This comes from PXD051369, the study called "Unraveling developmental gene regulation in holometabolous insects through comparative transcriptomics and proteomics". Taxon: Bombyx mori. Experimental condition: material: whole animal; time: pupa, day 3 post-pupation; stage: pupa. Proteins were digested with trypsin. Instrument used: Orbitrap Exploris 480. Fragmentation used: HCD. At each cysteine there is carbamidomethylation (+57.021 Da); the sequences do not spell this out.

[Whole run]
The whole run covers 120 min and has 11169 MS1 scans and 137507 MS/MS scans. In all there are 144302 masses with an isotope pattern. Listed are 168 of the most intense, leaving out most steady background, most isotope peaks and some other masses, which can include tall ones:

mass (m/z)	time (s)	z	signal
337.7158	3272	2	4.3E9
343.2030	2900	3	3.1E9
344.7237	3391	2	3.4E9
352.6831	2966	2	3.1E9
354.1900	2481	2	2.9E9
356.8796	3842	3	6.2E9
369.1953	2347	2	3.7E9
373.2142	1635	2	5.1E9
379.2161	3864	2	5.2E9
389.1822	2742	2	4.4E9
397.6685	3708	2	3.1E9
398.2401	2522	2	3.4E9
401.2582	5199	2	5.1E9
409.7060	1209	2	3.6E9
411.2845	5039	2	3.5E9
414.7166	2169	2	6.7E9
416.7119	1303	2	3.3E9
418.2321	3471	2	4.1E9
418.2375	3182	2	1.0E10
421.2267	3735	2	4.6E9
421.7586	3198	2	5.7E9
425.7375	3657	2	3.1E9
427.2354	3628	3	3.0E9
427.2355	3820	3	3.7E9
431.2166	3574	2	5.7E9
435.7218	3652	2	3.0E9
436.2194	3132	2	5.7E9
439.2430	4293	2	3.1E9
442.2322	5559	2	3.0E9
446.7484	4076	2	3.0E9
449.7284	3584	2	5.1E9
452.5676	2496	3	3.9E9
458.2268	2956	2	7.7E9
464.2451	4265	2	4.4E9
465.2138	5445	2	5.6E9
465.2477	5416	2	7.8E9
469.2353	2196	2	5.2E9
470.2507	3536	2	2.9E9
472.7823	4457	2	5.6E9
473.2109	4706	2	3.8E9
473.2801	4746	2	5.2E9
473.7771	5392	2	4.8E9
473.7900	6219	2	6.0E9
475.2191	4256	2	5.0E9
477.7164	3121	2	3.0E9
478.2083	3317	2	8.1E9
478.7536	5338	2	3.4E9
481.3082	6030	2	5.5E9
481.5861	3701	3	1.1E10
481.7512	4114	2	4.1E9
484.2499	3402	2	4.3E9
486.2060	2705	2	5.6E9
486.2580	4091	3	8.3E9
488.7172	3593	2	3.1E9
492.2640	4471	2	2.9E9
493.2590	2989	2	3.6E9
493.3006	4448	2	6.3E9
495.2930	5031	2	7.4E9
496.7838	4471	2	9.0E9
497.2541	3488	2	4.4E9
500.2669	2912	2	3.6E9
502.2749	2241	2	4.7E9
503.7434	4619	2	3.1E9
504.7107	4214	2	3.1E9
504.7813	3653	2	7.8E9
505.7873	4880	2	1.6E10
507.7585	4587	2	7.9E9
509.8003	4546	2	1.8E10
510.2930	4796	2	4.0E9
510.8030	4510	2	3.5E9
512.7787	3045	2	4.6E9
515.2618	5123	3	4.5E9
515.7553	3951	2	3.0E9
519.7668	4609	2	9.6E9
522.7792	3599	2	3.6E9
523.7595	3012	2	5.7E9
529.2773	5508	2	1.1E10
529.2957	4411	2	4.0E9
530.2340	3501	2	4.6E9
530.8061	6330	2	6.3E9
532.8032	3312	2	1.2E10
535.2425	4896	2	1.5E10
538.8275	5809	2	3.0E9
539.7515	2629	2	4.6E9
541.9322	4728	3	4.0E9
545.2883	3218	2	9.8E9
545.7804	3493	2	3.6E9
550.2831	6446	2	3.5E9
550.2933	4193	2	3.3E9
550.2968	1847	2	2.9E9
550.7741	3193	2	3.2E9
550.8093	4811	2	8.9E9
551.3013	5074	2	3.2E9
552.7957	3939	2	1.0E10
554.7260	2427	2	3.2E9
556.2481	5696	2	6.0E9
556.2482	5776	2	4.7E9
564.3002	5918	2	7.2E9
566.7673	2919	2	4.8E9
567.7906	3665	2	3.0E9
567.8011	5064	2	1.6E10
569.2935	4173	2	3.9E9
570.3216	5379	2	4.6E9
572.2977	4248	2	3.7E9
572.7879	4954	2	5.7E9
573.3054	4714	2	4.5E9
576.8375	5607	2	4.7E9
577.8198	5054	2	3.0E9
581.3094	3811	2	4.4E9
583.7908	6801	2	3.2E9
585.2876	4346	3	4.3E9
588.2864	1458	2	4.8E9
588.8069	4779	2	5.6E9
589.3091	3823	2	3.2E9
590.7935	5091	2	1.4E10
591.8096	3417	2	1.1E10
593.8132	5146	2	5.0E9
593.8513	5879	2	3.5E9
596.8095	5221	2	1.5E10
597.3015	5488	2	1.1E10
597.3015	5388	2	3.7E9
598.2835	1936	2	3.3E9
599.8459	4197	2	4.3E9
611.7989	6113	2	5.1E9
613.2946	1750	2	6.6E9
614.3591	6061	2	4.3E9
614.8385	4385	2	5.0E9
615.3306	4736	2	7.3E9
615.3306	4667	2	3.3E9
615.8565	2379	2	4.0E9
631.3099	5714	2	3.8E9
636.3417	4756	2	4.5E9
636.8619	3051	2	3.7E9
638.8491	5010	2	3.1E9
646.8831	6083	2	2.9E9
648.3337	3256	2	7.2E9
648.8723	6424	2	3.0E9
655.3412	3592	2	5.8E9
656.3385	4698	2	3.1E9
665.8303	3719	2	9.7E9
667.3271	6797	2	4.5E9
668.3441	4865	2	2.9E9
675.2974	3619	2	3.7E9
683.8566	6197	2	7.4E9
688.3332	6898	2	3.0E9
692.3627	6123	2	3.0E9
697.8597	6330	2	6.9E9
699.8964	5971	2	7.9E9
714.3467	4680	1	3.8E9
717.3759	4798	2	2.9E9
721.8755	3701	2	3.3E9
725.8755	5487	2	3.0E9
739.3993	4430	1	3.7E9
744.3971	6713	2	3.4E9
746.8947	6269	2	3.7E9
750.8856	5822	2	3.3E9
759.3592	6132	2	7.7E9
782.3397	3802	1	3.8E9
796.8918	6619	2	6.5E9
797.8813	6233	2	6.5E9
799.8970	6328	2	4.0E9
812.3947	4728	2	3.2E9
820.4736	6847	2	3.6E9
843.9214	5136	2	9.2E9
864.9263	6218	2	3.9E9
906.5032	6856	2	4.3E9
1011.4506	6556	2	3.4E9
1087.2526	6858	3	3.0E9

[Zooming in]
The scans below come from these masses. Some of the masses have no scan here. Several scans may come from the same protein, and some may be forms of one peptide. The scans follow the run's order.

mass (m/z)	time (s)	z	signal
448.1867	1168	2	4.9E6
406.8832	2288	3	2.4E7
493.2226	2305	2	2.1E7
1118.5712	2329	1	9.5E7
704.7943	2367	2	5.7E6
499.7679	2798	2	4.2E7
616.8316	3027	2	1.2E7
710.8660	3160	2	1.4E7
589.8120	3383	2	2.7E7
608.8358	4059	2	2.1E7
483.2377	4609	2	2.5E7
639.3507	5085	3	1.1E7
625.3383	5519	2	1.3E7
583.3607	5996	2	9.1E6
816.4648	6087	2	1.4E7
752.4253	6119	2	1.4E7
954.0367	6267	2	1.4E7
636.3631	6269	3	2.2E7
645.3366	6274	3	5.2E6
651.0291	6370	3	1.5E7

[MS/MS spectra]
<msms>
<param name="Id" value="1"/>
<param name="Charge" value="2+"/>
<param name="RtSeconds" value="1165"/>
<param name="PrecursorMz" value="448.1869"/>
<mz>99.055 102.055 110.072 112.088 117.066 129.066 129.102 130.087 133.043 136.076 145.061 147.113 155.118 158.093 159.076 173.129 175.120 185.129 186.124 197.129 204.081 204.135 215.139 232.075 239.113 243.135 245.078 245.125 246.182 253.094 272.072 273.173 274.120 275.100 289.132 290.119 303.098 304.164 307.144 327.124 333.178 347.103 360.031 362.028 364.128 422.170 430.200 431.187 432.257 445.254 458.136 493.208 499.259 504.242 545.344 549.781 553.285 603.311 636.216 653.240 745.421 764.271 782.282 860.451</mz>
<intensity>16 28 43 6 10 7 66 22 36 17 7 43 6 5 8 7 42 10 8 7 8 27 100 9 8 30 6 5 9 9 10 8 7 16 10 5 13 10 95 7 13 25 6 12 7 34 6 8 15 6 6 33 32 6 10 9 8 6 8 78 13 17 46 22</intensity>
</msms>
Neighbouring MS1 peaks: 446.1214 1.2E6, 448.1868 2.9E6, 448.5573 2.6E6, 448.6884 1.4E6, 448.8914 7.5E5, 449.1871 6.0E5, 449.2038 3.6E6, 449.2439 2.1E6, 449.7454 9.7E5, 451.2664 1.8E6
Sequence: LECADCK (firm, 99%)
Assignments: y1 at 147.11 | y2 at 307.14 | y3 at 422.17 | y4 at 493.21 | y5 at 653.24 | y5++ at 327.12 | y6 at 782.28 | b2 at 243.14 | y1-H2O at 129.10 | y1-NH3 at 130.09 | y2-H2O at 289.13 | y2-NH3 at 290.12 | y5-NH3 at 636.22 | y6-H2O at 764.27 | a2 at 215.14 | int(CA-CO) at 204.08 | int(CA) at 232.08 | int(CAD) at 347.10 | E immonium at 102.06 | C(cam) immonium at 133.04

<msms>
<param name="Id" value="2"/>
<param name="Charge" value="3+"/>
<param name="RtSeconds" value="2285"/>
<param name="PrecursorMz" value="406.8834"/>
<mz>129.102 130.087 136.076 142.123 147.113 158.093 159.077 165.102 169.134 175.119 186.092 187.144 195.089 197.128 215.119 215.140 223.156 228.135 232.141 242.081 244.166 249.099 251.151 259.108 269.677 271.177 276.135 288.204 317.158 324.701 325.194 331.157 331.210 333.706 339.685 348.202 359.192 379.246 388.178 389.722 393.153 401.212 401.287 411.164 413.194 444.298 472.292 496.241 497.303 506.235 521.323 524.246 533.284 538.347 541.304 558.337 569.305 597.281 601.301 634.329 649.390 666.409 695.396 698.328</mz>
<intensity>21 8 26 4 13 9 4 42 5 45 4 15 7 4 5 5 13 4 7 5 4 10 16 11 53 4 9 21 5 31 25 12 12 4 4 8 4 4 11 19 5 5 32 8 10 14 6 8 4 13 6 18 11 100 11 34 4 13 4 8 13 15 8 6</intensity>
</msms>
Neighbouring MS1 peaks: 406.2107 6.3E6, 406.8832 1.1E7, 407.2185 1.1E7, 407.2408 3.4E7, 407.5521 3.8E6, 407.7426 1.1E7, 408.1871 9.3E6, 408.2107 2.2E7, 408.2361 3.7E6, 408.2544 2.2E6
Sequence: HGESLHNLVGR (firm, 99%)
Assignments: y1 at 175.12 | y2 at 232.14 | y3 at 331.21 | y4 at 444.30 | y5 at 558.34 | y6 at 695.40 | y6++ at 348.20 | b2 at 195.09 | b4 at 411.16 | b5 at 524.25 | b6++ at 331.16 | b7++ at 388.18 | y1-NH3 at 158.09 | y6-NH3++ at 339.69 | b4-H2O at 393.15 | b5-H2O at 506.24 | p-NH3+++ at 401.21

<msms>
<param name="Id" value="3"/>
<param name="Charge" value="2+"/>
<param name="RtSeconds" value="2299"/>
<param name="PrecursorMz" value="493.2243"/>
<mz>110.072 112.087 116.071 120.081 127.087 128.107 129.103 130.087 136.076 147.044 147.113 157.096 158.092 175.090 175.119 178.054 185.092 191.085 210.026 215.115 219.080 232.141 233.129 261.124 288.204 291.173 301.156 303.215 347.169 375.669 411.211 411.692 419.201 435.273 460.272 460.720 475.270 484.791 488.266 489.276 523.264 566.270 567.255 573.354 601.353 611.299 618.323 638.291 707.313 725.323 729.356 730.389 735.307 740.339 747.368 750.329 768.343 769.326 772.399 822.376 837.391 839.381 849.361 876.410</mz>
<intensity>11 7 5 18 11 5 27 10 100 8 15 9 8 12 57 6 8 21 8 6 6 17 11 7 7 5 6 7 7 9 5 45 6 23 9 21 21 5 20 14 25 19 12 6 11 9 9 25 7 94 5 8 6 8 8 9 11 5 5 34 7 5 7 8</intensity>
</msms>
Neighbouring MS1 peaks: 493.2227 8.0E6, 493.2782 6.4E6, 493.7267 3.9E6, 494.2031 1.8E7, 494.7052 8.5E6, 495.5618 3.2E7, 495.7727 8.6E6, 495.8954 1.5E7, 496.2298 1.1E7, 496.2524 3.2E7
Sequence: YPSDFNSR (firm, 99%)
Assignments: y1 at 175.12 | y4 at 523.26 | y5 at 638.29 | y6 at 725.32 | y7 at 822.38 | y7++ at 411.69 | b2 at 261.12 | y1-NH3 at 158.09 | y6-H2O at 707.31 | a2 at 233.13 | int(PS-CO) at 157.10 | int(PS) at 185.09 | R-NH3 immonium at 112.09 | F immonium at 120.08 | Y immonium at 136.08
Another precursor seems to contribute: RMSLIEEEGEKR, 3+, precursor 492.92. Ions: y2 at 303.22 | b4 at 488.27 | y4 at 489.28 | b5 at 601.35 | y5 at 618.32 | b6 at 730.39 | y6 at 747.37 | y7 at 876.41

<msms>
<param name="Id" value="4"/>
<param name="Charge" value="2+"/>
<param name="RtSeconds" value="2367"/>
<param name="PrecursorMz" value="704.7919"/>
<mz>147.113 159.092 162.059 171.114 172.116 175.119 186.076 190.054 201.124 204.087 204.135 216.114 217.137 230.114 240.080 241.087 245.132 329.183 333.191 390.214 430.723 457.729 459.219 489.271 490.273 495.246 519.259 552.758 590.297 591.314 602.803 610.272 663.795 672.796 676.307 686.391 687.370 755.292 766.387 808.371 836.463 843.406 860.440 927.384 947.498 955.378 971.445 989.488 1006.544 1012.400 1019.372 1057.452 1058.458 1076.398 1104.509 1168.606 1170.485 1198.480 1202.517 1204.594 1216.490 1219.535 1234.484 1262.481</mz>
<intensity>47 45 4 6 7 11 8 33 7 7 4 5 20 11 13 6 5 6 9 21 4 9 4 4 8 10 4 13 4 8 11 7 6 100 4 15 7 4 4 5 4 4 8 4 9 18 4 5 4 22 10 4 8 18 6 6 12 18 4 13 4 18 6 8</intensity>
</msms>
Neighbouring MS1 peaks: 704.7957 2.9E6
Sequence: [Acetyl]-M[Oxidation]DDENRAEGWK (firm, 99%)
Assignments: y1 at 147.11 | y2 at 333.19 | y3 at 390.21 | y4 at 519.26 | y5 at 590.30 | y7 at 860.44 | y7++ at 430.72 | y8 at 989.49 | y8++ at 495.25 | y9 at 1104.51 | y9++ at 552.76 | y10 at 1219.54 | y10++ at 610.27 | b1 at 190.05 | b8 at 1019.37 | b9 at 1076.40 | b10 at 1262.48 | y7-NH3 at 843.41 | y10-NH3 at 1202.52 | b6-CH4SO at 755.29 | b8-CH4SO at 955.38 | b9-CH4SO at 1012.40 | b10-CH4SO at 1198.48 | a1 at 162.06 | a10 at 1234.48 | p-CH4SO++ at 672.80 | W immonium at 159.09

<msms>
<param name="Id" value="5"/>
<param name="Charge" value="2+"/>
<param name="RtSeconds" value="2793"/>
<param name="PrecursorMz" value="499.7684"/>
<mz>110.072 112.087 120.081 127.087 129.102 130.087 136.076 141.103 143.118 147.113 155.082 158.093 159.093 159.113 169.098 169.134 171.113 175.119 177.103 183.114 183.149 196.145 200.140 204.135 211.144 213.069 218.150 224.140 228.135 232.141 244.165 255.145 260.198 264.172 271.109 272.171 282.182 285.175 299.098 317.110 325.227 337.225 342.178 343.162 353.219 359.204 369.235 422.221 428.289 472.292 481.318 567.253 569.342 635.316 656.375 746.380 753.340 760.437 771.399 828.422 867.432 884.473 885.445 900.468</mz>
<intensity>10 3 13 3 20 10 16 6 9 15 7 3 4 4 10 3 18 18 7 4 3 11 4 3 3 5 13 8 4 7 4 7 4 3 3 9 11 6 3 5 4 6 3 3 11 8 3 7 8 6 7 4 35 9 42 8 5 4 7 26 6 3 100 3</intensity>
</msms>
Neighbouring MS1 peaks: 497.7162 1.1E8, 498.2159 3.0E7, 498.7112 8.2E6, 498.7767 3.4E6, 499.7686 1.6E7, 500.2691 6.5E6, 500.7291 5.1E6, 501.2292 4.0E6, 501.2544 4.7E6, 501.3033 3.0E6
Sequence: IGGDSPLSPR (firm, 99%)
Assignments: y1 at 175.12 | y2 at 272.17 | y3 at 359.20 | y4 at 472.29 | y5 at 569.34 | y5++ at 285.18 | y6 at 656.38 | y7 at 771.40 | y8 at 828.42 | y9 at 885.45 | b2 at 171.11 | b3 at 228.14 | b4 at 343.16 | y1-NH3 at 158.09 | y2-NH3 at 255.15 | y3-NH3 at 342.18 | y9-H2O at 867.43 | a2 at 143.12 | a3 at 200.14 | int(PL-CO) at 183.15 | int(PL) at 211.14 | int(GGDS) at 317.11 | R-NH3 immonium at 112.09

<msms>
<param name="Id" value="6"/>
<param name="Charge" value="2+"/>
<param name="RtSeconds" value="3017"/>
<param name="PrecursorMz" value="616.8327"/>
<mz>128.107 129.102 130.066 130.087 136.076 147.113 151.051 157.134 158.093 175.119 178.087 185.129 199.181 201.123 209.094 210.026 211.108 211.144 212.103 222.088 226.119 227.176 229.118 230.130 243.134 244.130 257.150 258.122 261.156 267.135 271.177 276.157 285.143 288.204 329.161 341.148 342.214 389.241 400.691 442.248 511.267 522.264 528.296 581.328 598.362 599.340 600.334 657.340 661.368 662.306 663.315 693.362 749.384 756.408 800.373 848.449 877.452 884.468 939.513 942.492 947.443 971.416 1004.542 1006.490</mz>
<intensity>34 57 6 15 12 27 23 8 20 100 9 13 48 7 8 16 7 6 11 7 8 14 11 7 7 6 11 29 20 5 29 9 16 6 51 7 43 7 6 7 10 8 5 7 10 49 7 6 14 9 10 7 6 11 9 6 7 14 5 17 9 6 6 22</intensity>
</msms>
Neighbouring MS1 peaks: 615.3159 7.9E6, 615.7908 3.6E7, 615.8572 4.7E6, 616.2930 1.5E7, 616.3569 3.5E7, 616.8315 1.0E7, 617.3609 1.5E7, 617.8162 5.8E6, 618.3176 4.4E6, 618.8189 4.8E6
Sequence: IIEQNIM[Oxidation]EVK (good, 90%)
Assignments: y1 at 147.11 | y4 at 522.26 | y6 at 749.38 | y7 at 877.45 | y8 at 1006.49 | b2 at 227.18 | y1-H2O at 129.10 | y1-NH3 at 130.09 | y8-CH4SO at 942.49 | a2 at 199.18

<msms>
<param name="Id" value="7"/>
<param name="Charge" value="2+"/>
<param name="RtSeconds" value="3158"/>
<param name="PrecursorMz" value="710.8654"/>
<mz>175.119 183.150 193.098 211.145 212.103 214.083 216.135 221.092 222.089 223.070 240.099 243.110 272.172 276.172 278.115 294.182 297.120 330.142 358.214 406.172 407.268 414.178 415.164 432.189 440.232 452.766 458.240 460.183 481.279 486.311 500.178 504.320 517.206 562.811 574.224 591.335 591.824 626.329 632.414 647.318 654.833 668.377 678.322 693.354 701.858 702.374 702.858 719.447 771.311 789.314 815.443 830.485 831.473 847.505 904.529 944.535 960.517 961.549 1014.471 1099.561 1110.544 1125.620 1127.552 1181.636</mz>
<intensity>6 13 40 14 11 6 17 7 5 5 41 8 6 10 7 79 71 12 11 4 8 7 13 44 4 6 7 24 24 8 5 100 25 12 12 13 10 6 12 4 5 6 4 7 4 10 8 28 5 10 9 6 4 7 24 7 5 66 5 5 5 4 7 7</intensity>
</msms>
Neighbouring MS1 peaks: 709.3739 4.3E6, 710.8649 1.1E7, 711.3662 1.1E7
Sequence: [Gln->pyro-Glu]-QQGYGGQSKPIFK (firm, 99%)
Assignments: y2 at 294.18 | y3 at 407.27 | y4 at 504.32 | y5 at 632.41 | y6 at 719.45 | y7 at 847.51 | y8 at 904.53 | y8++ at 452.77 | y9 at 961.55 | y9++ at 481.28 | y10++ at 562.81 | y11 at 1181.64 | b2 at 240.10 | b3 at 297.12 | b4 at 460.18 | b5 at 517.21 | b6 at 574.22 | b8 at 789.31 | b10 at 1014.47 | b11 at 1127.55 | y2-H2O at 276.17 | y4-H2O at 486.31 | y7-NH3 at 830.49 | b2-H2O at 222.09 | b2-NH3 at 223.07 | b5-NH3 at 500.18 | b8-H2O at 771.31 | a2 at 212.10 | a4 at 432.19 | a11 at 1099.56 | p-H2O++ at 701.86 | int(PI-CO) at 183.15 | int(GY-CO) at 193.10 | int(PI) at 211.15 | int(SK) at 216.14 | int(GY) at 221.09 | int(GGQ) at 243.11 | int(GYG) at 278.12 | int(GGQS) at 330.14 | int(PIF) at 358.21 | int(QGYG) at 406.17

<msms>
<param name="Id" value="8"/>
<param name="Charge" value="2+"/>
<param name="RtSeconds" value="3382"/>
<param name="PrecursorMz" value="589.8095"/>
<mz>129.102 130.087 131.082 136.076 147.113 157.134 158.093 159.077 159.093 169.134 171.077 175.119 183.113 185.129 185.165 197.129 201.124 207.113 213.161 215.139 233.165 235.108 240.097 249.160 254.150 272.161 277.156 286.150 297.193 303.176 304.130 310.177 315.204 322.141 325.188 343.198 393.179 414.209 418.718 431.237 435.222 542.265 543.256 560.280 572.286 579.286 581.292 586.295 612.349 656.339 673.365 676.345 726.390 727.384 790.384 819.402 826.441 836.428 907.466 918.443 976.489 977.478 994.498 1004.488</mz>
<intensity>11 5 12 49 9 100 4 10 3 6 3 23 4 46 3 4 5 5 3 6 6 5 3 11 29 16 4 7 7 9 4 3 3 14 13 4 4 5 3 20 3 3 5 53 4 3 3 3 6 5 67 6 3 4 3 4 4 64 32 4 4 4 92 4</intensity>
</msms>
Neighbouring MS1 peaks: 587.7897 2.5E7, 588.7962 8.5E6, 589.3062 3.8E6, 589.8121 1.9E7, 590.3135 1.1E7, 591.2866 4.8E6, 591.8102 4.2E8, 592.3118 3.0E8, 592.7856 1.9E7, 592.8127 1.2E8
Sequence: ALSAYIEQQR (good, 90%)
Assignments: y1 at 175.12 | y2 at 303.18 | y3 at 431.24 | y4 at 560.28 | y5 at 673.37 | y6 at 836.43 | y6++ at 418.72 | y7 at 907.47 | y8 at 994.50 | b2 at 185.13 | b3 at 272.16 | b4 at 343.20 | y1-NH3 at 158.09 | y2-NH3 at 286.15 | y3-NH3 at 414.21 | y4-H2O at 542.27 | y4-NH3 at 543.26 | y5-NH3 at 656.34 | y6-NH3 at 819.40 | y8-H2O at 976.49 | y8-NH3 at 977.48 | b3-H2O at 254.15 | b4-H2O at 325.19 | a2 at 157.13 | a4 at 315.20 | int(SA-CO) at 131.08 | int(SA) at 159.08 | int(LS-H2O) at 183.11 | int(LS) at 201.12 | int(AY-CO) at 207.11 | int(AY) at 235.11 | int(YI-CO) at 249.16 | int(YI) at 277.16 | int(SAY-H2O) at 304.13 | int(SAY) at 322.14 | int(LSAY) at 435.22 | Y immonium at 136.08

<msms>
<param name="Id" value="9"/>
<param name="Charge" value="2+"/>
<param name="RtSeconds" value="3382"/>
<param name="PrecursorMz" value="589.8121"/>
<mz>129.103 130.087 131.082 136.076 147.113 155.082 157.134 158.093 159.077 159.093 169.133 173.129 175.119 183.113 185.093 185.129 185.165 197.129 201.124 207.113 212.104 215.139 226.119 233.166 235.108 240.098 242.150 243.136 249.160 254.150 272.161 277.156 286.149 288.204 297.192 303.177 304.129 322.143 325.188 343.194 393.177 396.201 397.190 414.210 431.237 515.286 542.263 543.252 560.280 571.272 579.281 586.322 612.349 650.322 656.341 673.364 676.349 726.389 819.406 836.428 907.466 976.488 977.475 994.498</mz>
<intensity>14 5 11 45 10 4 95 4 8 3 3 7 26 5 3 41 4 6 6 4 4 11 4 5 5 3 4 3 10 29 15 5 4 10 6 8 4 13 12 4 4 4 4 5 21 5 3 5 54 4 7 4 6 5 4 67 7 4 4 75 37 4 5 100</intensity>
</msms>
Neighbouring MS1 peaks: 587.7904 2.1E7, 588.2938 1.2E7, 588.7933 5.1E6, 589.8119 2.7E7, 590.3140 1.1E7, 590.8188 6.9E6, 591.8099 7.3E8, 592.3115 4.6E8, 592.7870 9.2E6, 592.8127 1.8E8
Same precursor as scan 8 and at about the same time. Recurring here: that scan's y1, y2, y3, y4, y5, y6, y7 and y8.
Sequence: ALSAYIEQQR (firm, 99%)
Assignments: y1 at 175.12 | y2 at 303.18 | y3 at 431.24 | y4 at 560.28 | y5 at 673.36 | y6 at 836.43 | y7 at 907.47 | y8 at 994.50 | b2 at 185.13 | b3 at 272.16 | b4 at 343.19 | y1-NH3 at 158.09 | y2-NH3 at 286.15 | y3-NH3 at 414.21 | y4-NH3 at 543.25 | y5-NH3 at 656.34 | y6-NH3 at 819.41 | y8-H2O at 976.49 | y8-NH3 at 977.48 | b3-H2O at 254.15 | b4-H2O at 325.19 | a2 at 157.13 | int(SA-CO) at 131.08 | int(SA) at 159.08 | int(LS-CO) at 173.13 | int(LS-H2O) at 183.11 | int(LS) at 201.12 | int(AY-CO) at 207.11 | int(IE-CO) at 215.14 | int(AY) at 235.11 | int(IE) at 243.14 | int(YI-CO) at 249.16 | int(YI) at 277.16 | int(SAY-H2O) at 304.13 | int(SAY) at 322.14 | Y immonium at 136.08

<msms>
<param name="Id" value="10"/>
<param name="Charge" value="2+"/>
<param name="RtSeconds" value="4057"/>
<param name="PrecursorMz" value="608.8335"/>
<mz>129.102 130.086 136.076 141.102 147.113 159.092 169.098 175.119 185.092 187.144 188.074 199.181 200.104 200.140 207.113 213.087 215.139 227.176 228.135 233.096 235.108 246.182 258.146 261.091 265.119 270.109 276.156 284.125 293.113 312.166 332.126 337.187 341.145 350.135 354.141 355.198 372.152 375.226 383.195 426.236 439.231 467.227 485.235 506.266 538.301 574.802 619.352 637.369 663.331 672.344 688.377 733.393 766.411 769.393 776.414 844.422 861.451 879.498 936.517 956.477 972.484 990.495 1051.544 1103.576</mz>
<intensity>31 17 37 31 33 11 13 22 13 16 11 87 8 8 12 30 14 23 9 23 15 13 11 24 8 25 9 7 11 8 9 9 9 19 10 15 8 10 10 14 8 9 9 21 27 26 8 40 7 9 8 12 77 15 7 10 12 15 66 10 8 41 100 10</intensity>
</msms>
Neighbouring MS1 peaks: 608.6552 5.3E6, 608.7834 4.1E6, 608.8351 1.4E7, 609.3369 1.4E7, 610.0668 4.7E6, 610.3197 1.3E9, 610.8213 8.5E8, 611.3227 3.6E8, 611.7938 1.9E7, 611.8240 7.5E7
Compared with scan 6, the neutral mass is about 16.00 Da lighter. Shared peaks include scan 6's b2 and y1. Moved by the same mass: that scan's y4 to 506.27, y6 to 733.39, y7 to 861.45, y8 to 990.50.
Sequence: IIEQNIMEVK (firm, 99%)
Assignments: y1 at 147.11 | y2 at 246.18 | y3 at 375.23 | y4 at 506.27 | y5 at 619.35 | y6 at 733.39 | y7 at 861.45 | y8 at 990.50 | y9 at 1103.58 | b2 at 227.18 | y1-H2O at 129.10 | y1-NH3 at 130.09 | y7-NH3 at 844.42 | y8-H2O at 972.48 | a2 at 199.18 | int(EQN-H2O) at 354.14 | int(EQN) at 372.15 | int(IEQN) at 485.24

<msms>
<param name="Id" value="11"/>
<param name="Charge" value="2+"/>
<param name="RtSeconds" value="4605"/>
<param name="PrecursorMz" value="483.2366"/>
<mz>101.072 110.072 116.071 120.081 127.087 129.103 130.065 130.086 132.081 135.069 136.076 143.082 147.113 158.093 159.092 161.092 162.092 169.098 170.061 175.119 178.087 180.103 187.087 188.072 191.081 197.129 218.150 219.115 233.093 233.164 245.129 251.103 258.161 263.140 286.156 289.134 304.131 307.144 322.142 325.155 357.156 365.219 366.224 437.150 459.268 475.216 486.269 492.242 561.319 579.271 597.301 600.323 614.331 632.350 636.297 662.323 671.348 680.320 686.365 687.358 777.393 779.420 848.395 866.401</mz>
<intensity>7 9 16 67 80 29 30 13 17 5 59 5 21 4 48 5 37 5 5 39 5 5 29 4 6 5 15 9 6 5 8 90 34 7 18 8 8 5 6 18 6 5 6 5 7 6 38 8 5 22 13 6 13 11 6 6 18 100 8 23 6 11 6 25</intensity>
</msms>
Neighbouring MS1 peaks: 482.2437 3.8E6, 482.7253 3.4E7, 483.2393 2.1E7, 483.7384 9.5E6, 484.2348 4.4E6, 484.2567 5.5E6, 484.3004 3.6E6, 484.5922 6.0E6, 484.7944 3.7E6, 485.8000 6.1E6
Sequence: VWTSWMR (firm, 99%)
Assignments: y1 at 175.12 | y3 at 492.24 | y4 at 579.27 | y5 at 680.32 | y6 at 866.40 | b2 at 286.16 | y1-NH3 at 158.09 | y2-NH3 at 289.13 | y3-NH3 at 475.22 | y6-H2O at 848.40 | a2 at 258.16 | W immonium at 159.09

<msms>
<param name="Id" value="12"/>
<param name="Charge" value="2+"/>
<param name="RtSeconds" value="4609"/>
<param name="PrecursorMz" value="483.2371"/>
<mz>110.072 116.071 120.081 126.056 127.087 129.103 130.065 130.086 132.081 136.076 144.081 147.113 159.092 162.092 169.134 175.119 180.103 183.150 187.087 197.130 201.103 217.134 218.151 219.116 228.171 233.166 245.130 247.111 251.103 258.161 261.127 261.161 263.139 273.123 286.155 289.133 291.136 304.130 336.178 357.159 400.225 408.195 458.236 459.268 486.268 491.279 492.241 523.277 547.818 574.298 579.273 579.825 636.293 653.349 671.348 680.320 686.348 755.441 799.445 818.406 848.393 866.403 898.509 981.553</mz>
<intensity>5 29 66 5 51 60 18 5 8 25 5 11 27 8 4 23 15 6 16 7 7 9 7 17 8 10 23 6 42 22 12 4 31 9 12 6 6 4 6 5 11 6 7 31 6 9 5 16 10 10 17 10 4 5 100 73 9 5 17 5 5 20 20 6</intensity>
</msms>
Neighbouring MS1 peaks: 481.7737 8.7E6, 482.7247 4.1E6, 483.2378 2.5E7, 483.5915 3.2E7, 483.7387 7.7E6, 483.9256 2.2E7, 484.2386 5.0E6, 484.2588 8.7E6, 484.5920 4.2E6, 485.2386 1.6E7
Same precursor as scan 11 and at about the same time. Recurring here: scan 11's b2, y1, y3, y4, y5 and y6.
Sequence: VWTSWMR (firm, 99%)
Assignments: y1 at 175.12 | y3 at 492.24 | y4 at 579.27 | y5 at 680.32 | y6 at 866.40 | b2 at 286.16 | y2-NH3 at 289.13 | y6-H2O at 848.39 | a2 at 258.16 | W immonium at 159.09

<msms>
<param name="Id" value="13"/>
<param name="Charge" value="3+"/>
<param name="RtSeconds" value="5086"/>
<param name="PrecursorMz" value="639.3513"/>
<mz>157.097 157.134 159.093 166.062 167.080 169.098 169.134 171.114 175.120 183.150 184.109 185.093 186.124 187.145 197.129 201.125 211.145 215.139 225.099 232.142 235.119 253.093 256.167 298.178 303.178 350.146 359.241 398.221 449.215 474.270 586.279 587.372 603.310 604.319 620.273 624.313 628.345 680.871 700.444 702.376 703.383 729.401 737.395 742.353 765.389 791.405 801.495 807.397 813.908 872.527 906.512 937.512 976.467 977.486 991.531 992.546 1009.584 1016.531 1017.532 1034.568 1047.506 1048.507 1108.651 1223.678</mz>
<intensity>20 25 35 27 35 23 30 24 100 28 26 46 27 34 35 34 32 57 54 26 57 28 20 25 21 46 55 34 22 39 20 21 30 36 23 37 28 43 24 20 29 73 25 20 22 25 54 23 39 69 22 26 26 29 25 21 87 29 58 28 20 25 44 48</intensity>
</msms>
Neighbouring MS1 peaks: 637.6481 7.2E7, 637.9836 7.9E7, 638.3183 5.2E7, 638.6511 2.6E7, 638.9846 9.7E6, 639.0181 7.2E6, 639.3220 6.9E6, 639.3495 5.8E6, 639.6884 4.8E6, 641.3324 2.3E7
Sequence: AALTTPHDVHATLLDALR at M+1 (firm, 99%)
Assignments: y1 at 175.12 | y3 at 359.24 | y4 at 474.27 | y6 at 700.44 | y7 at 801.50 | y8 at 872.53 | y9 at 1009.58 | y10 at 1108.65 | y11 at 1223.68 | y12++ at 680.87 | y13++ at 729.40 | b3 at 256.17 | b8 at 807.40 | y9-NH3 at 992.55 | int(PHD) at 350.15 | int(PHDV) at 449.22 | int(PHDVH) at 586.28

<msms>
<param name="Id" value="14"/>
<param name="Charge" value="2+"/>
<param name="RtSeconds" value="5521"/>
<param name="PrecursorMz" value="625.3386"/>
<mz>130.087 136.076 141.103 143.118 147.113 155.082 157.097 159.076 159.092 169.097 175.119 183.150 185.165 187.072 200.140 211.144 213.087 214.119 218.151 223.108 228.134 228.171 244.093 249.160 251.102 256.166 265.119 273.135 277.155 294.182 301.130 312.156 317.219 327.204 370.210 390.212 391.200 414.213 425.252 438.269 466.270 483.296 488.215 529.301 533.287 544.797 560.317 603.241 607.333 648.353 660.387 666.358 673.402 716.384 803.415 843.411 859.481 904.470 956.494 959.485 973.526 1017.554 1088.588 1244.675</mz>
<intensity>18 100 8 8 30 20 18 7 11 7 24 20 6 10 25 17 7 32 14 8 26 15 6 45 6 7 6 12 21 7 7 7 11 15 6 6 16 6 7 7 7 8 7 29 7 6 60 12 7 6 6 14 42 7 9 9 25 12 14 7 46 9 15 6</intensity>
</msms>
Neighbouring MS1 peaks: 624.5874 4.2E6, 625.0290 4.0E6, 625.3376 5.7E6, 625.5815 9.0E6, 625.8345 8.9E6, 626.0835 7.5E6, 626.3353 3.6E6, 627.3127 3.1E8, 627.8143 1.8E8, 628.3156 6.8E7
Sequence: YLNWIGINTR (firm, 99%)
Assignments: y1 at 175.12 | y3 at 390.21 | y5 at 560.32 | y6 at 673.40 | y7 at 859.48 | y8 at 973.53 | b2 at 277.16 | b3 at 391.20 | b8-H2O at 956.49 | a2 at 249.16 | int(LN-CO) at 200.14 | int(LN) at 228.13 | int(NW-CO) at 273.14 | int(NW) at 301.13 | int(LNW) at 414.21 | Y immonium at 136.08 | W immonium at 159.09

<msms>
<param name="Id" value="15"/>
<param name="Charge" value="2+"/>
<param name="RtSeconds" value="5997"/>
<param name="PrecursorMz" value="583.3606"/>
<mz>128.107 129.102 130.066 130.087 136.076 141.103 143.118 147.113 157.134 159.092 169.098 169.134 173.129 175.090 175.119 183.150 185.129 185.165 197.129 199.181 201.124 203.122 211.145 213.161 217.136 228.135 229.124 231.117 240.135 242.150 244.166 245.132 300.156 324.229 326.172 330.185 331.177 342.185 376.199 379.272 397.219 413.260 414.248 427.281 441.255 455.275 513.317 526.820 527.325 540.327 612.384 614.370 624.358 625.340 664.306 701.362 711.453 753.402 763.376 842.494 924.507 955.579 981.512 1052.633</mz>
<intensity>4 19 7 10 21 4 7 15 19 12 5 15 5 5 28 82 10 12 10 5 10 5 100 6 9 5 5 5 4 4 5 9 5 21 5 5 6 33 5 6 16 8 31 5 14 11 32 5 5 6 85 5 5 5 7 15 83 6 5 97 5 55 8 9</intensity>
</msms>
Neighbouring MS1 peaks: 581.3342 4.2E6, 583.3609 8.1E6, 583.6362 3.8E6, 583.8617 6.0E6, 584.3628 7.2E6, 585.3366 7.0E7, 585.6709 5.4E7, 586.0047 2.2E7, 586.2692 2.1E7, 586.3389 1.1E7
Sequence: LPLMVVVPAAR (firm, 99%)
Assignments: y1 at 175.12 | y4 at 414.25 | y5 at 513.32 | y6 at 612.38 | y7 at 711.45 | y8 at 842.49 | y9 at 955.58 | y10 at 1052.63 | y10++ at 526.82 | b2 at 211.15 | b3 at 324.23 | b4 at 455.28 | y4-NH3 at 397.22 | a2 at 183.15 | int(PA-CO) at 141.10 | int(PA) at 169.10 | int(VP-CO) at 169.13 | int(VP) at 197.13 | int(MV-CO) at 203.12 | int(LM-CO) at 217.14 | int(MV) at 231.12 | int(PAA) at 240.14 | int(LM) at 245.13 | int(MVV) at 330.19 | int(PLM) at 342.19 | int(PLMV) at 441.26 | y10++ isotope at 527.33

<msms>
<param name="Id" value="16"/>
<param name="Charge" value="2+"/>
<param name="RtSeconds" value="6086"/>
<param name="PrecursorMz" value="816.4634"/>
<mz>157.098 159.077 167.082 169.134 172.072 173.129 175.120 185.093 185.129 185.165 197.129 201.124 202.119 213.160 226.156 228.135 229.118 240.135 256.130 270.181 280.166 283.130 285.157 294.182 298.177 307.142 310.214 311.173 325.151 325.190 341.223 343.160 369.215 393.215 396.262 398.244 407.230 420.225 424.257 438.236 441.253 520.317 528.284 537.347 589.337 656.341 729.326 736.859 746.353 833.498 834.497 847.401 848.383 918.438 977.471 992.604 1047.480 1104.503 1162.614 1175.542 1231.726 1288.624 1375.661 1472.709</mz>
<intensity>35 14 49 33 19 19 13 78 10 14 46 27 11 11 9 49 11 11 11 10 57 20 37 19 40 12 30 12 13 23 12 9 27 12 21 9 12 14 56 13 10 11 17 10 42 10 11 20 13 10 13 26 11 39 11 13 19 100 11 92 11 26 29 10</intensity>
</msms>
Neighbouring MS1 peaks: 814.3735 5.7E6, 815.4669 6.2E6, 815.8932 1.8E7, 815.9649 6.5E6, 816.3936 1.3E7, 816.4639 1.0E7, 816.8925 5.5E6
Sequence: no reliable match

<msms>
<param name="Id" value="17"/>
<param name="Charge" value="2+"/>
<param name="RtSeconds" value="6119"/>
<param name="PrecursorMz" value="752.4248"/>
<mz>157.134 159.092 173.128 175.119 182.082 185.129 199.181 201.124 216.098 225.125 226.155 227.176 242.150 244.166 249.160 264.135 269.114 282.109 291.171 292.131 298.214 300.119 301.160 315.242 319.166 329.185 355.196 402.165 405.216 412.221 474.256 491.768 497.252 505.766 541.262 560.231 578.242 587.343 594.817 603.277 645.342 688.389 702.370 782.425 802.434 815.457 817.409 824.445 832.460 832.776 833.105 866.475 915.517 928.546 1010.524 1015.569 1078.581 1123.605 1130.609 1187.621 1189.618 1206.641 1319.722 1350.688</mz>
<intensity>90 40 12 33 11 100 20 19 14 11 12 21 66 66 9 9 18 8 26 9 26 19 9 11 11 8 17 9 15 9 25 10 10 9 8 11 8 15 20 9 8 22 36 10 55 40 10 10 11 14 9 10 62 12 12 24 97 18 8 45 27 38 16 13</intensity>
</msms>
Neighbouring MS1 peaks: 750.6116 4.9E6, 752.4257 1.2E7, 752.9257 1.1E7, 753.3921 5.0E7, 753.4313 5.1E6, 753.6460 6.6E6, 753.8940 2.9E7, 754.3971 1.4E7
Sequence: ALLQYINTLTEPK (firm, 99%)
Assignments: y2 at 244.17 | y4 at 474.26 | y5 at 587.34 | y6 at 688.39 | y7 at 802.43 | y8 at 915.52 | y9 at 1078.58 | y10 at 1206.64 | y11 at 1319.72 | b2 at 185.13 | b3 at 298.21 | y2-H2O at 226.16 | y3-H2O at 355.20 | y10-NH3 at 1189.62 | y10-H2O++ at 594.82 | a2 at 157.13 | int(LL-CO) at 199.18 | int(NT) at 216.10 | int(LL) at 227.18 | int(LQ) at 242.15 | int(QY-CO) at 264.14 | int(QY) at 292.13 | int(INT) at 329.19 | int(LQY) at 405.22

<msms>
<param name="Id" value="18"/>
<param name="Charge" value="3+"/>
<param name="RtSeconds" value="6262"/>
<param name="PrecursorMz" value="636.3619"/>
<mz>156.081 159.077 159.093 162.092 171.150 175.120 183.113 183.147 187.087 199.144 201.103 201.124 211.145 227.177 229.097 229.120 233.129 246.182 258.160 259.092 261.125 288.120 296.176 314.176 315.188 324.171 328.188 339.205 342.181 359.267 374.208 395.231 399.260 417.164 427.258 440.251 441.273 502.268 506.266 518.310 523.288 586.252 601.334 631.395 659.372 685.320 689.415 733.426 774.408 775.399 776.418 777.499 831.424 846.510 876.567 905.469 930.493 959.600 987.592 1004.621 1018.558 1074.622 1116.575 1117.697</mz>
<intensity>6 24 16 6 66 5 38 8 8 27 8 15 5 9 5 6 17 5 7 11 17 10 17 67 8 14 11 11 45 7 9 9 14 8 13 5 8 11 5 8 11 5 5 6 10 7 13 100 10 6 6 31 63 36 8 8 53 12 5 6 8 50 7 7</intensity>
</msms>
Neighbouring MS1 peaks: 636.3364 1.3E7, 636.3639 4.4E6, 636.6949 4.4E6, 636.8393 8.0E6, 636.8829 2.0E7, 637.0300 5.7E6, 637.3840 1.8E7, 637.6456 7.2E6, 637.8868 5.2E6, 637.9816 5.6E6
Sequence: SAEELPYLQVPLHAVIK (good, 90%)
Assignments: y3 at 359.27 | y7 at 777.50 | y8 at 876.57 | y9 at 1004.62 | y10 at 1117.70 | y12++ at 689.42 | b2 at 159.08 | b3 at 288.12 | b4 at 417.16 | y9-NH3 at 987.59
Another precursor seems to contribute: VVDILPIQTFK, 2+, precursor 636.88. Ions: b2 at 199.14 | y3 at 395.23 | b4 at 427.26 | y4 at 523.29 | y6 at 733.43 | y7 at 846.51 | y8 at 959.60 | y9 at 1074.62

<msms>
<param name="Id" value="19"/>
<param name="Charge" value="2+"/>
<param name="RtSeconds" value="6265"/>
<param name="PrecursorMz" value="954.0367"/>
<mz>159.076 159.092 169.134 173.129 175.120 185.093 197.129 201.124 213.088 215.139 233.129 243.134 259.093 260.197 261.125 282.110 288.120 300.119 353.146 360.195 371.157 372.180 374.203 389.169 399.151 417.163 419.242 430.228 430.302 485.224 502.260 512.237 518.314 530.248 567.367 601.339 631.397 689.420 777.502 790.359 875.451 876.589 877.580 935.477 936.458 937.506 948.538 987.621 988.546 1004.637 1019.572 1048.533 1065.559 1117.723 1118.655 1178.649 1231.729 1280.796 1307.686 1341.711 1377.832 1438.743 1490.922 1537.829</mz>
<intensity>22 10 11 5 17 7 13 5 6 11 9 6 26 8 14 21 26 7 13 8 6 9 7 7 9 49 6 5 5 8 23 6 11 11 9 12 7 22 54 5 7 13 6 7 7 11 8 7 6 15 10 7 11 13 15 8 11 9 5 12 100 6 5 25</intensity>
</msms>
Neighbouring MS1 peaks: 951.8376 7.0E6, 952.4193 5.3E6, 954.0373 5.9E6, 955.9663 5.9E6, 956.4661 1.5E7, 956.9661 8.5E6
Same neutral mass as scan 18, in a different charge state and at about the same time. Shared peaks include that scan's b2, b3, b4, y7, y9 and y12++.
Sequence: SAEELPYLQVPLHAVIK (firm, 99%)
Assignments: y2 at 260.20 | y4 at 430.30 | y5 at 567.37 | y7 at 777.50 | y9 at 1004.64 | y10 at 1117.72 | y11 at 1280.80 | y12 at 1377.83 | y12++ at 689.42 | y13 at 1490.92 | b2 at 159.08 | b3 at 288.12 | b4 at 417.16 | b5 at 530.25 | b7 at 790.36 | b4-H2O at 399.15 | b5-H2O at 512.24 | a4 at 389.17 | int(VP-CO) at 169.13 | int(VP) at 197.13 | int(EL-CO) at 215.14 | int(PY-CO) at 233.13 | int(EL) at 243.13 | int(EE) at 259.09 | int(PY) at 261.13 | int(EEL) at 372.18 | int(PLHA) at 419.24 | int(PLHAV) at 518.31 | int(PYLQV) at 601.34 | int(PLHAVI) at 631.40

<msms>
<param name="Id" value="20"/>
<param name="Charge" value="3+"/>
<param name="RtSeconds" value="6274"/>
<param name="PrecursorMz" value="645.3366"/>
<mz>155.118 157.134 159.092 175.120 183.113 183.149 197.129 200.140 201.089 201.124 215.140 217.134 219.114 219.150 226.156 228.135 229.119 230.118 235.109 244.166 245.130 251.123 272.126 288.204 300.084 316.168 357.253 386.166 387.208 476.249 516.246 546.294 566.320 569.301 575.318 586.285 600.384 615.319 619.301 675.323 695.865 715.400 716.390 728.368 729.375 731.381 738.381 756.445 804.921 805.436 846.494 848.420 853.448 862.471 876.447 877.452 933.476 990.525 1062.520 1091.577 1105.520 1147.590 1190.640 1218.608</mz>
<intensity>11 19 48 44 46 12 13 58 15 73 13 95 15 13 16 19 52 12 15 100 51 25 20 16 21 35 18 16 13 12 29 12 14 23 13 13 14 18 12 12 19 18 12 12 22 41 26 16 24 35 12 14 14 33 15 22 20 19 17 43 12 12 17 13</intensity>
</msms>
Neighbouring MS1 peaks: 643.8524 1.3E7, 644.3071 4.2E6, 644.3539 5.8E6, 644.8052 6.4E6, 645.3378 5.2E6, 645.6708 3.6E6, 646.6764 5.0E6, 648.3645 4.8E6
Sequence: LDPFAAEVTQFDKDLPK (firm, 99%)
Assignments: y2 at 244.17 | y3 at 357.25 | y6 at 715.40 | y7 at 862.47 | y8 at 990.53 | y9 at 1091.58 | y9++ at 546.29 | y10 at 1190.64 | y12++ at 695.87 | y13++ at 731.38 | y14++ at 804.92 | y15++ at 853.45 | y15+++ at 569.30 | b2 at 229.12 | b6 at 615.32 | y2-H2O at 226.16 | a2 at 201.12 | int(AAE) at 272.13 | int(PFA) at 316.17 | int(VTQF) at 476.25 | int(PFAAE) at 516.25

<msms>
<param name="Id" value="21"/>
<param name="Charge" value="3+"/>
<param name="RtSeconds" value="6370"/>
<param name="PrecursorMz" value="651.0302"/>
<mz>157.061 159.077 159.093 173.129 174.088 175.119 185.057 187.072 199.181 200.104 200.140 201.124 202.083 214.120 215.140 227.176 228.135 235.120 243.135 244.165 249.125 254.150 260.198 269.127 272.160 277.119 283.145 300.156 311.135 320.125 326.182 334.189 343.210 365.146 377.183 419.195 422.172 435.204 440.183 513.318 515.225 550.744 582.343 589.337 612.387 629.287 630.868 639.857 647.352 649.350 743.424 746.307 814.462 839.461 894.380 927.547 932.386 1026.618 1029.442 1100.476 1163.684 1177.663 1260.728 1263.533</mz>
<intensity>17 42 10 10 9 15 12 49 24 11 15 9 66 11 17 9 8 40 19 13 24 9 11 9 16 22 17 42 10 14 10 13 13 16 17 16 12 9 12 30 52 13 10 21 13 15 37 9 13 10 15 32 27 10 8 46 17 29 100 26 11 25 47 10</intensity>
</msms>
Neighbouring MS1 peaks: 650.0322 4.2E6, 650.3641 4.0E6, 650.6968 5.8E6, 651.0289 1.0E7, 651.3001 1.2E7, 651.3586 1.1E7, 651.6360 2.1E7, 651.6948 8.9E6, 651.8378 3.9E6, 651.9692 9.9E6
Sequence: SNYVNIPHVIAMVGLPAR (good, 90%)
Assignments: y1 at 175.12 | y3 at 343.21 | y5 at 513.32 | y6 at 612.39 | y7 at 743.42 | y8 at 814.46 | y9 at 927.55 | y10 at 1026.62 | y11 at 1163.68 | y11++ at 582.34 | y12 at 1260.73 | y12++ at 630.87 | b2 at 202.08 | b3 at 365.15 | y3-NH3 at 326.18 | b2-NH3 at 185.06 | a2 at 174.09 | int(PHV) at 334.19 | int(NYV) at 377.18 | int(PHVIAM) at 649.35

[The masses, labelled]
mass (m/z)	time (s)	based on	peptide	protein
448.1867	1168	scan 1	LECADCK	RpL36A
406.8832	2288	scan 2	HGESLHNLVGR	6-phosphofructo-2-kinase domain-containing protein (A0A8R2AGA2)
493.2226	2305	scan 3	YPSDFNSR	6-phosphofructo-2-kinase domain-containing protein (A0A8R2AGA2)
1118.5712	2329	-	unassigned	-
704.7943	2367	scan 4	[Acetyl]-M[Oxidation]DDENRAEGWK	6-phosphofructo-2-kinase domain-containing protein (A0A8R2AGA2)
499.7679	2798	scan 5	IGGDSPLSPR	6-phosphofructo-2-kinase domain-containing protein (A0A8R2AGA2)
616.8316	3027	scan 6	IIEQNIM[Oxidation]EVK	6-phosphofructo-2-kinase domain-containing protein (A0A8R2AGA2)
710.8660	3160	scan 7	[Gln->pyro-Glu]-QQGYGGQSKPIFK	RpL36A
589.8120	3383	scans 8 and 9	ALSAYIEQQR	6-phosphofructo-2-kinase domain-containing protein (A0A8R2AGA2)
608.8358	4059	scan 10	IIEQNIMEVK	6-phosphofructo-2-kinase domain-containing protein (A0A8R2AGA2)
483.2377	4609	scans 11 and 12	VWTSWMR	6-phosphofructo-2-kinase domain-containing protein (A0A8R2AGA2)
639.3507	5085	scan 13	AALTTPHDVHATLLDALR at M+1	Uncharacterized protein (A0A8R2R3I8)
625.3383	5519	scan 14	YLNWIGINTR	6-phosphofructo-2-kinase domain-containing protein (A0A8R2AGA2)
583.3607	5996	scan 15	LPLMVVVPAAR	Uncharacterized protein (A0A8R2R3I8)
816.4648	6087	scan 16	unassigned	-
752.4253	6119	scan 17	ALLQYINTLTEPK	Uncharacterized protein (A0A8R2R3I8)
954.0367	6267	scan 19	SAEELPYLQVPLHAVIK	6-phosphofructo-2-kinase domain-containing protein (A0A8R2AGA2)
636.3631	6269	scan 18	SAEELPYLQVPLHAVIK	6-phosphofructo-2-kinase domain-containing protein (A0A8R2AGA2)
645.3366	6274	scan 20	LDPFAAEVTQFDKDLPK	Uncharacterized protein (A0A8R2R3I8)
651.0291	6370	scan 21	SNYVNIPHVIAMVGLPAR	6-phosphofructo-2-kinase domain-containing protein (A0A8R2AGA2)

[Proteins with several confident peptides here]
- Scans 1 and 7: 2 peptides of Ribosomal protein L36A (RpL36A, Q5UAQ1). These scans cover residues 45-57 and 70-76 of its 104 residues.
- Scans 2, 3, 4, 5, 6, 8, 9, 10, 11, 12, 14, 18, 19 and 21: 10 peptides of 6-phosphofructo-2-kinase domain-containing protein (A0A8R2AGA2). These scans cover residues 1-11, 24-41, 53-62, 155-164, 249-269, 276-285, 291-297, 336-343 and 398-414 of its 481 residues.
- Scans 13, 15, 17 and 20: 4 peptides of Uncharacterized protein (A0A8R2R3I8). These scans cover residues 96-112, 450-460, 477-494 and 556-568 of its 680 residues.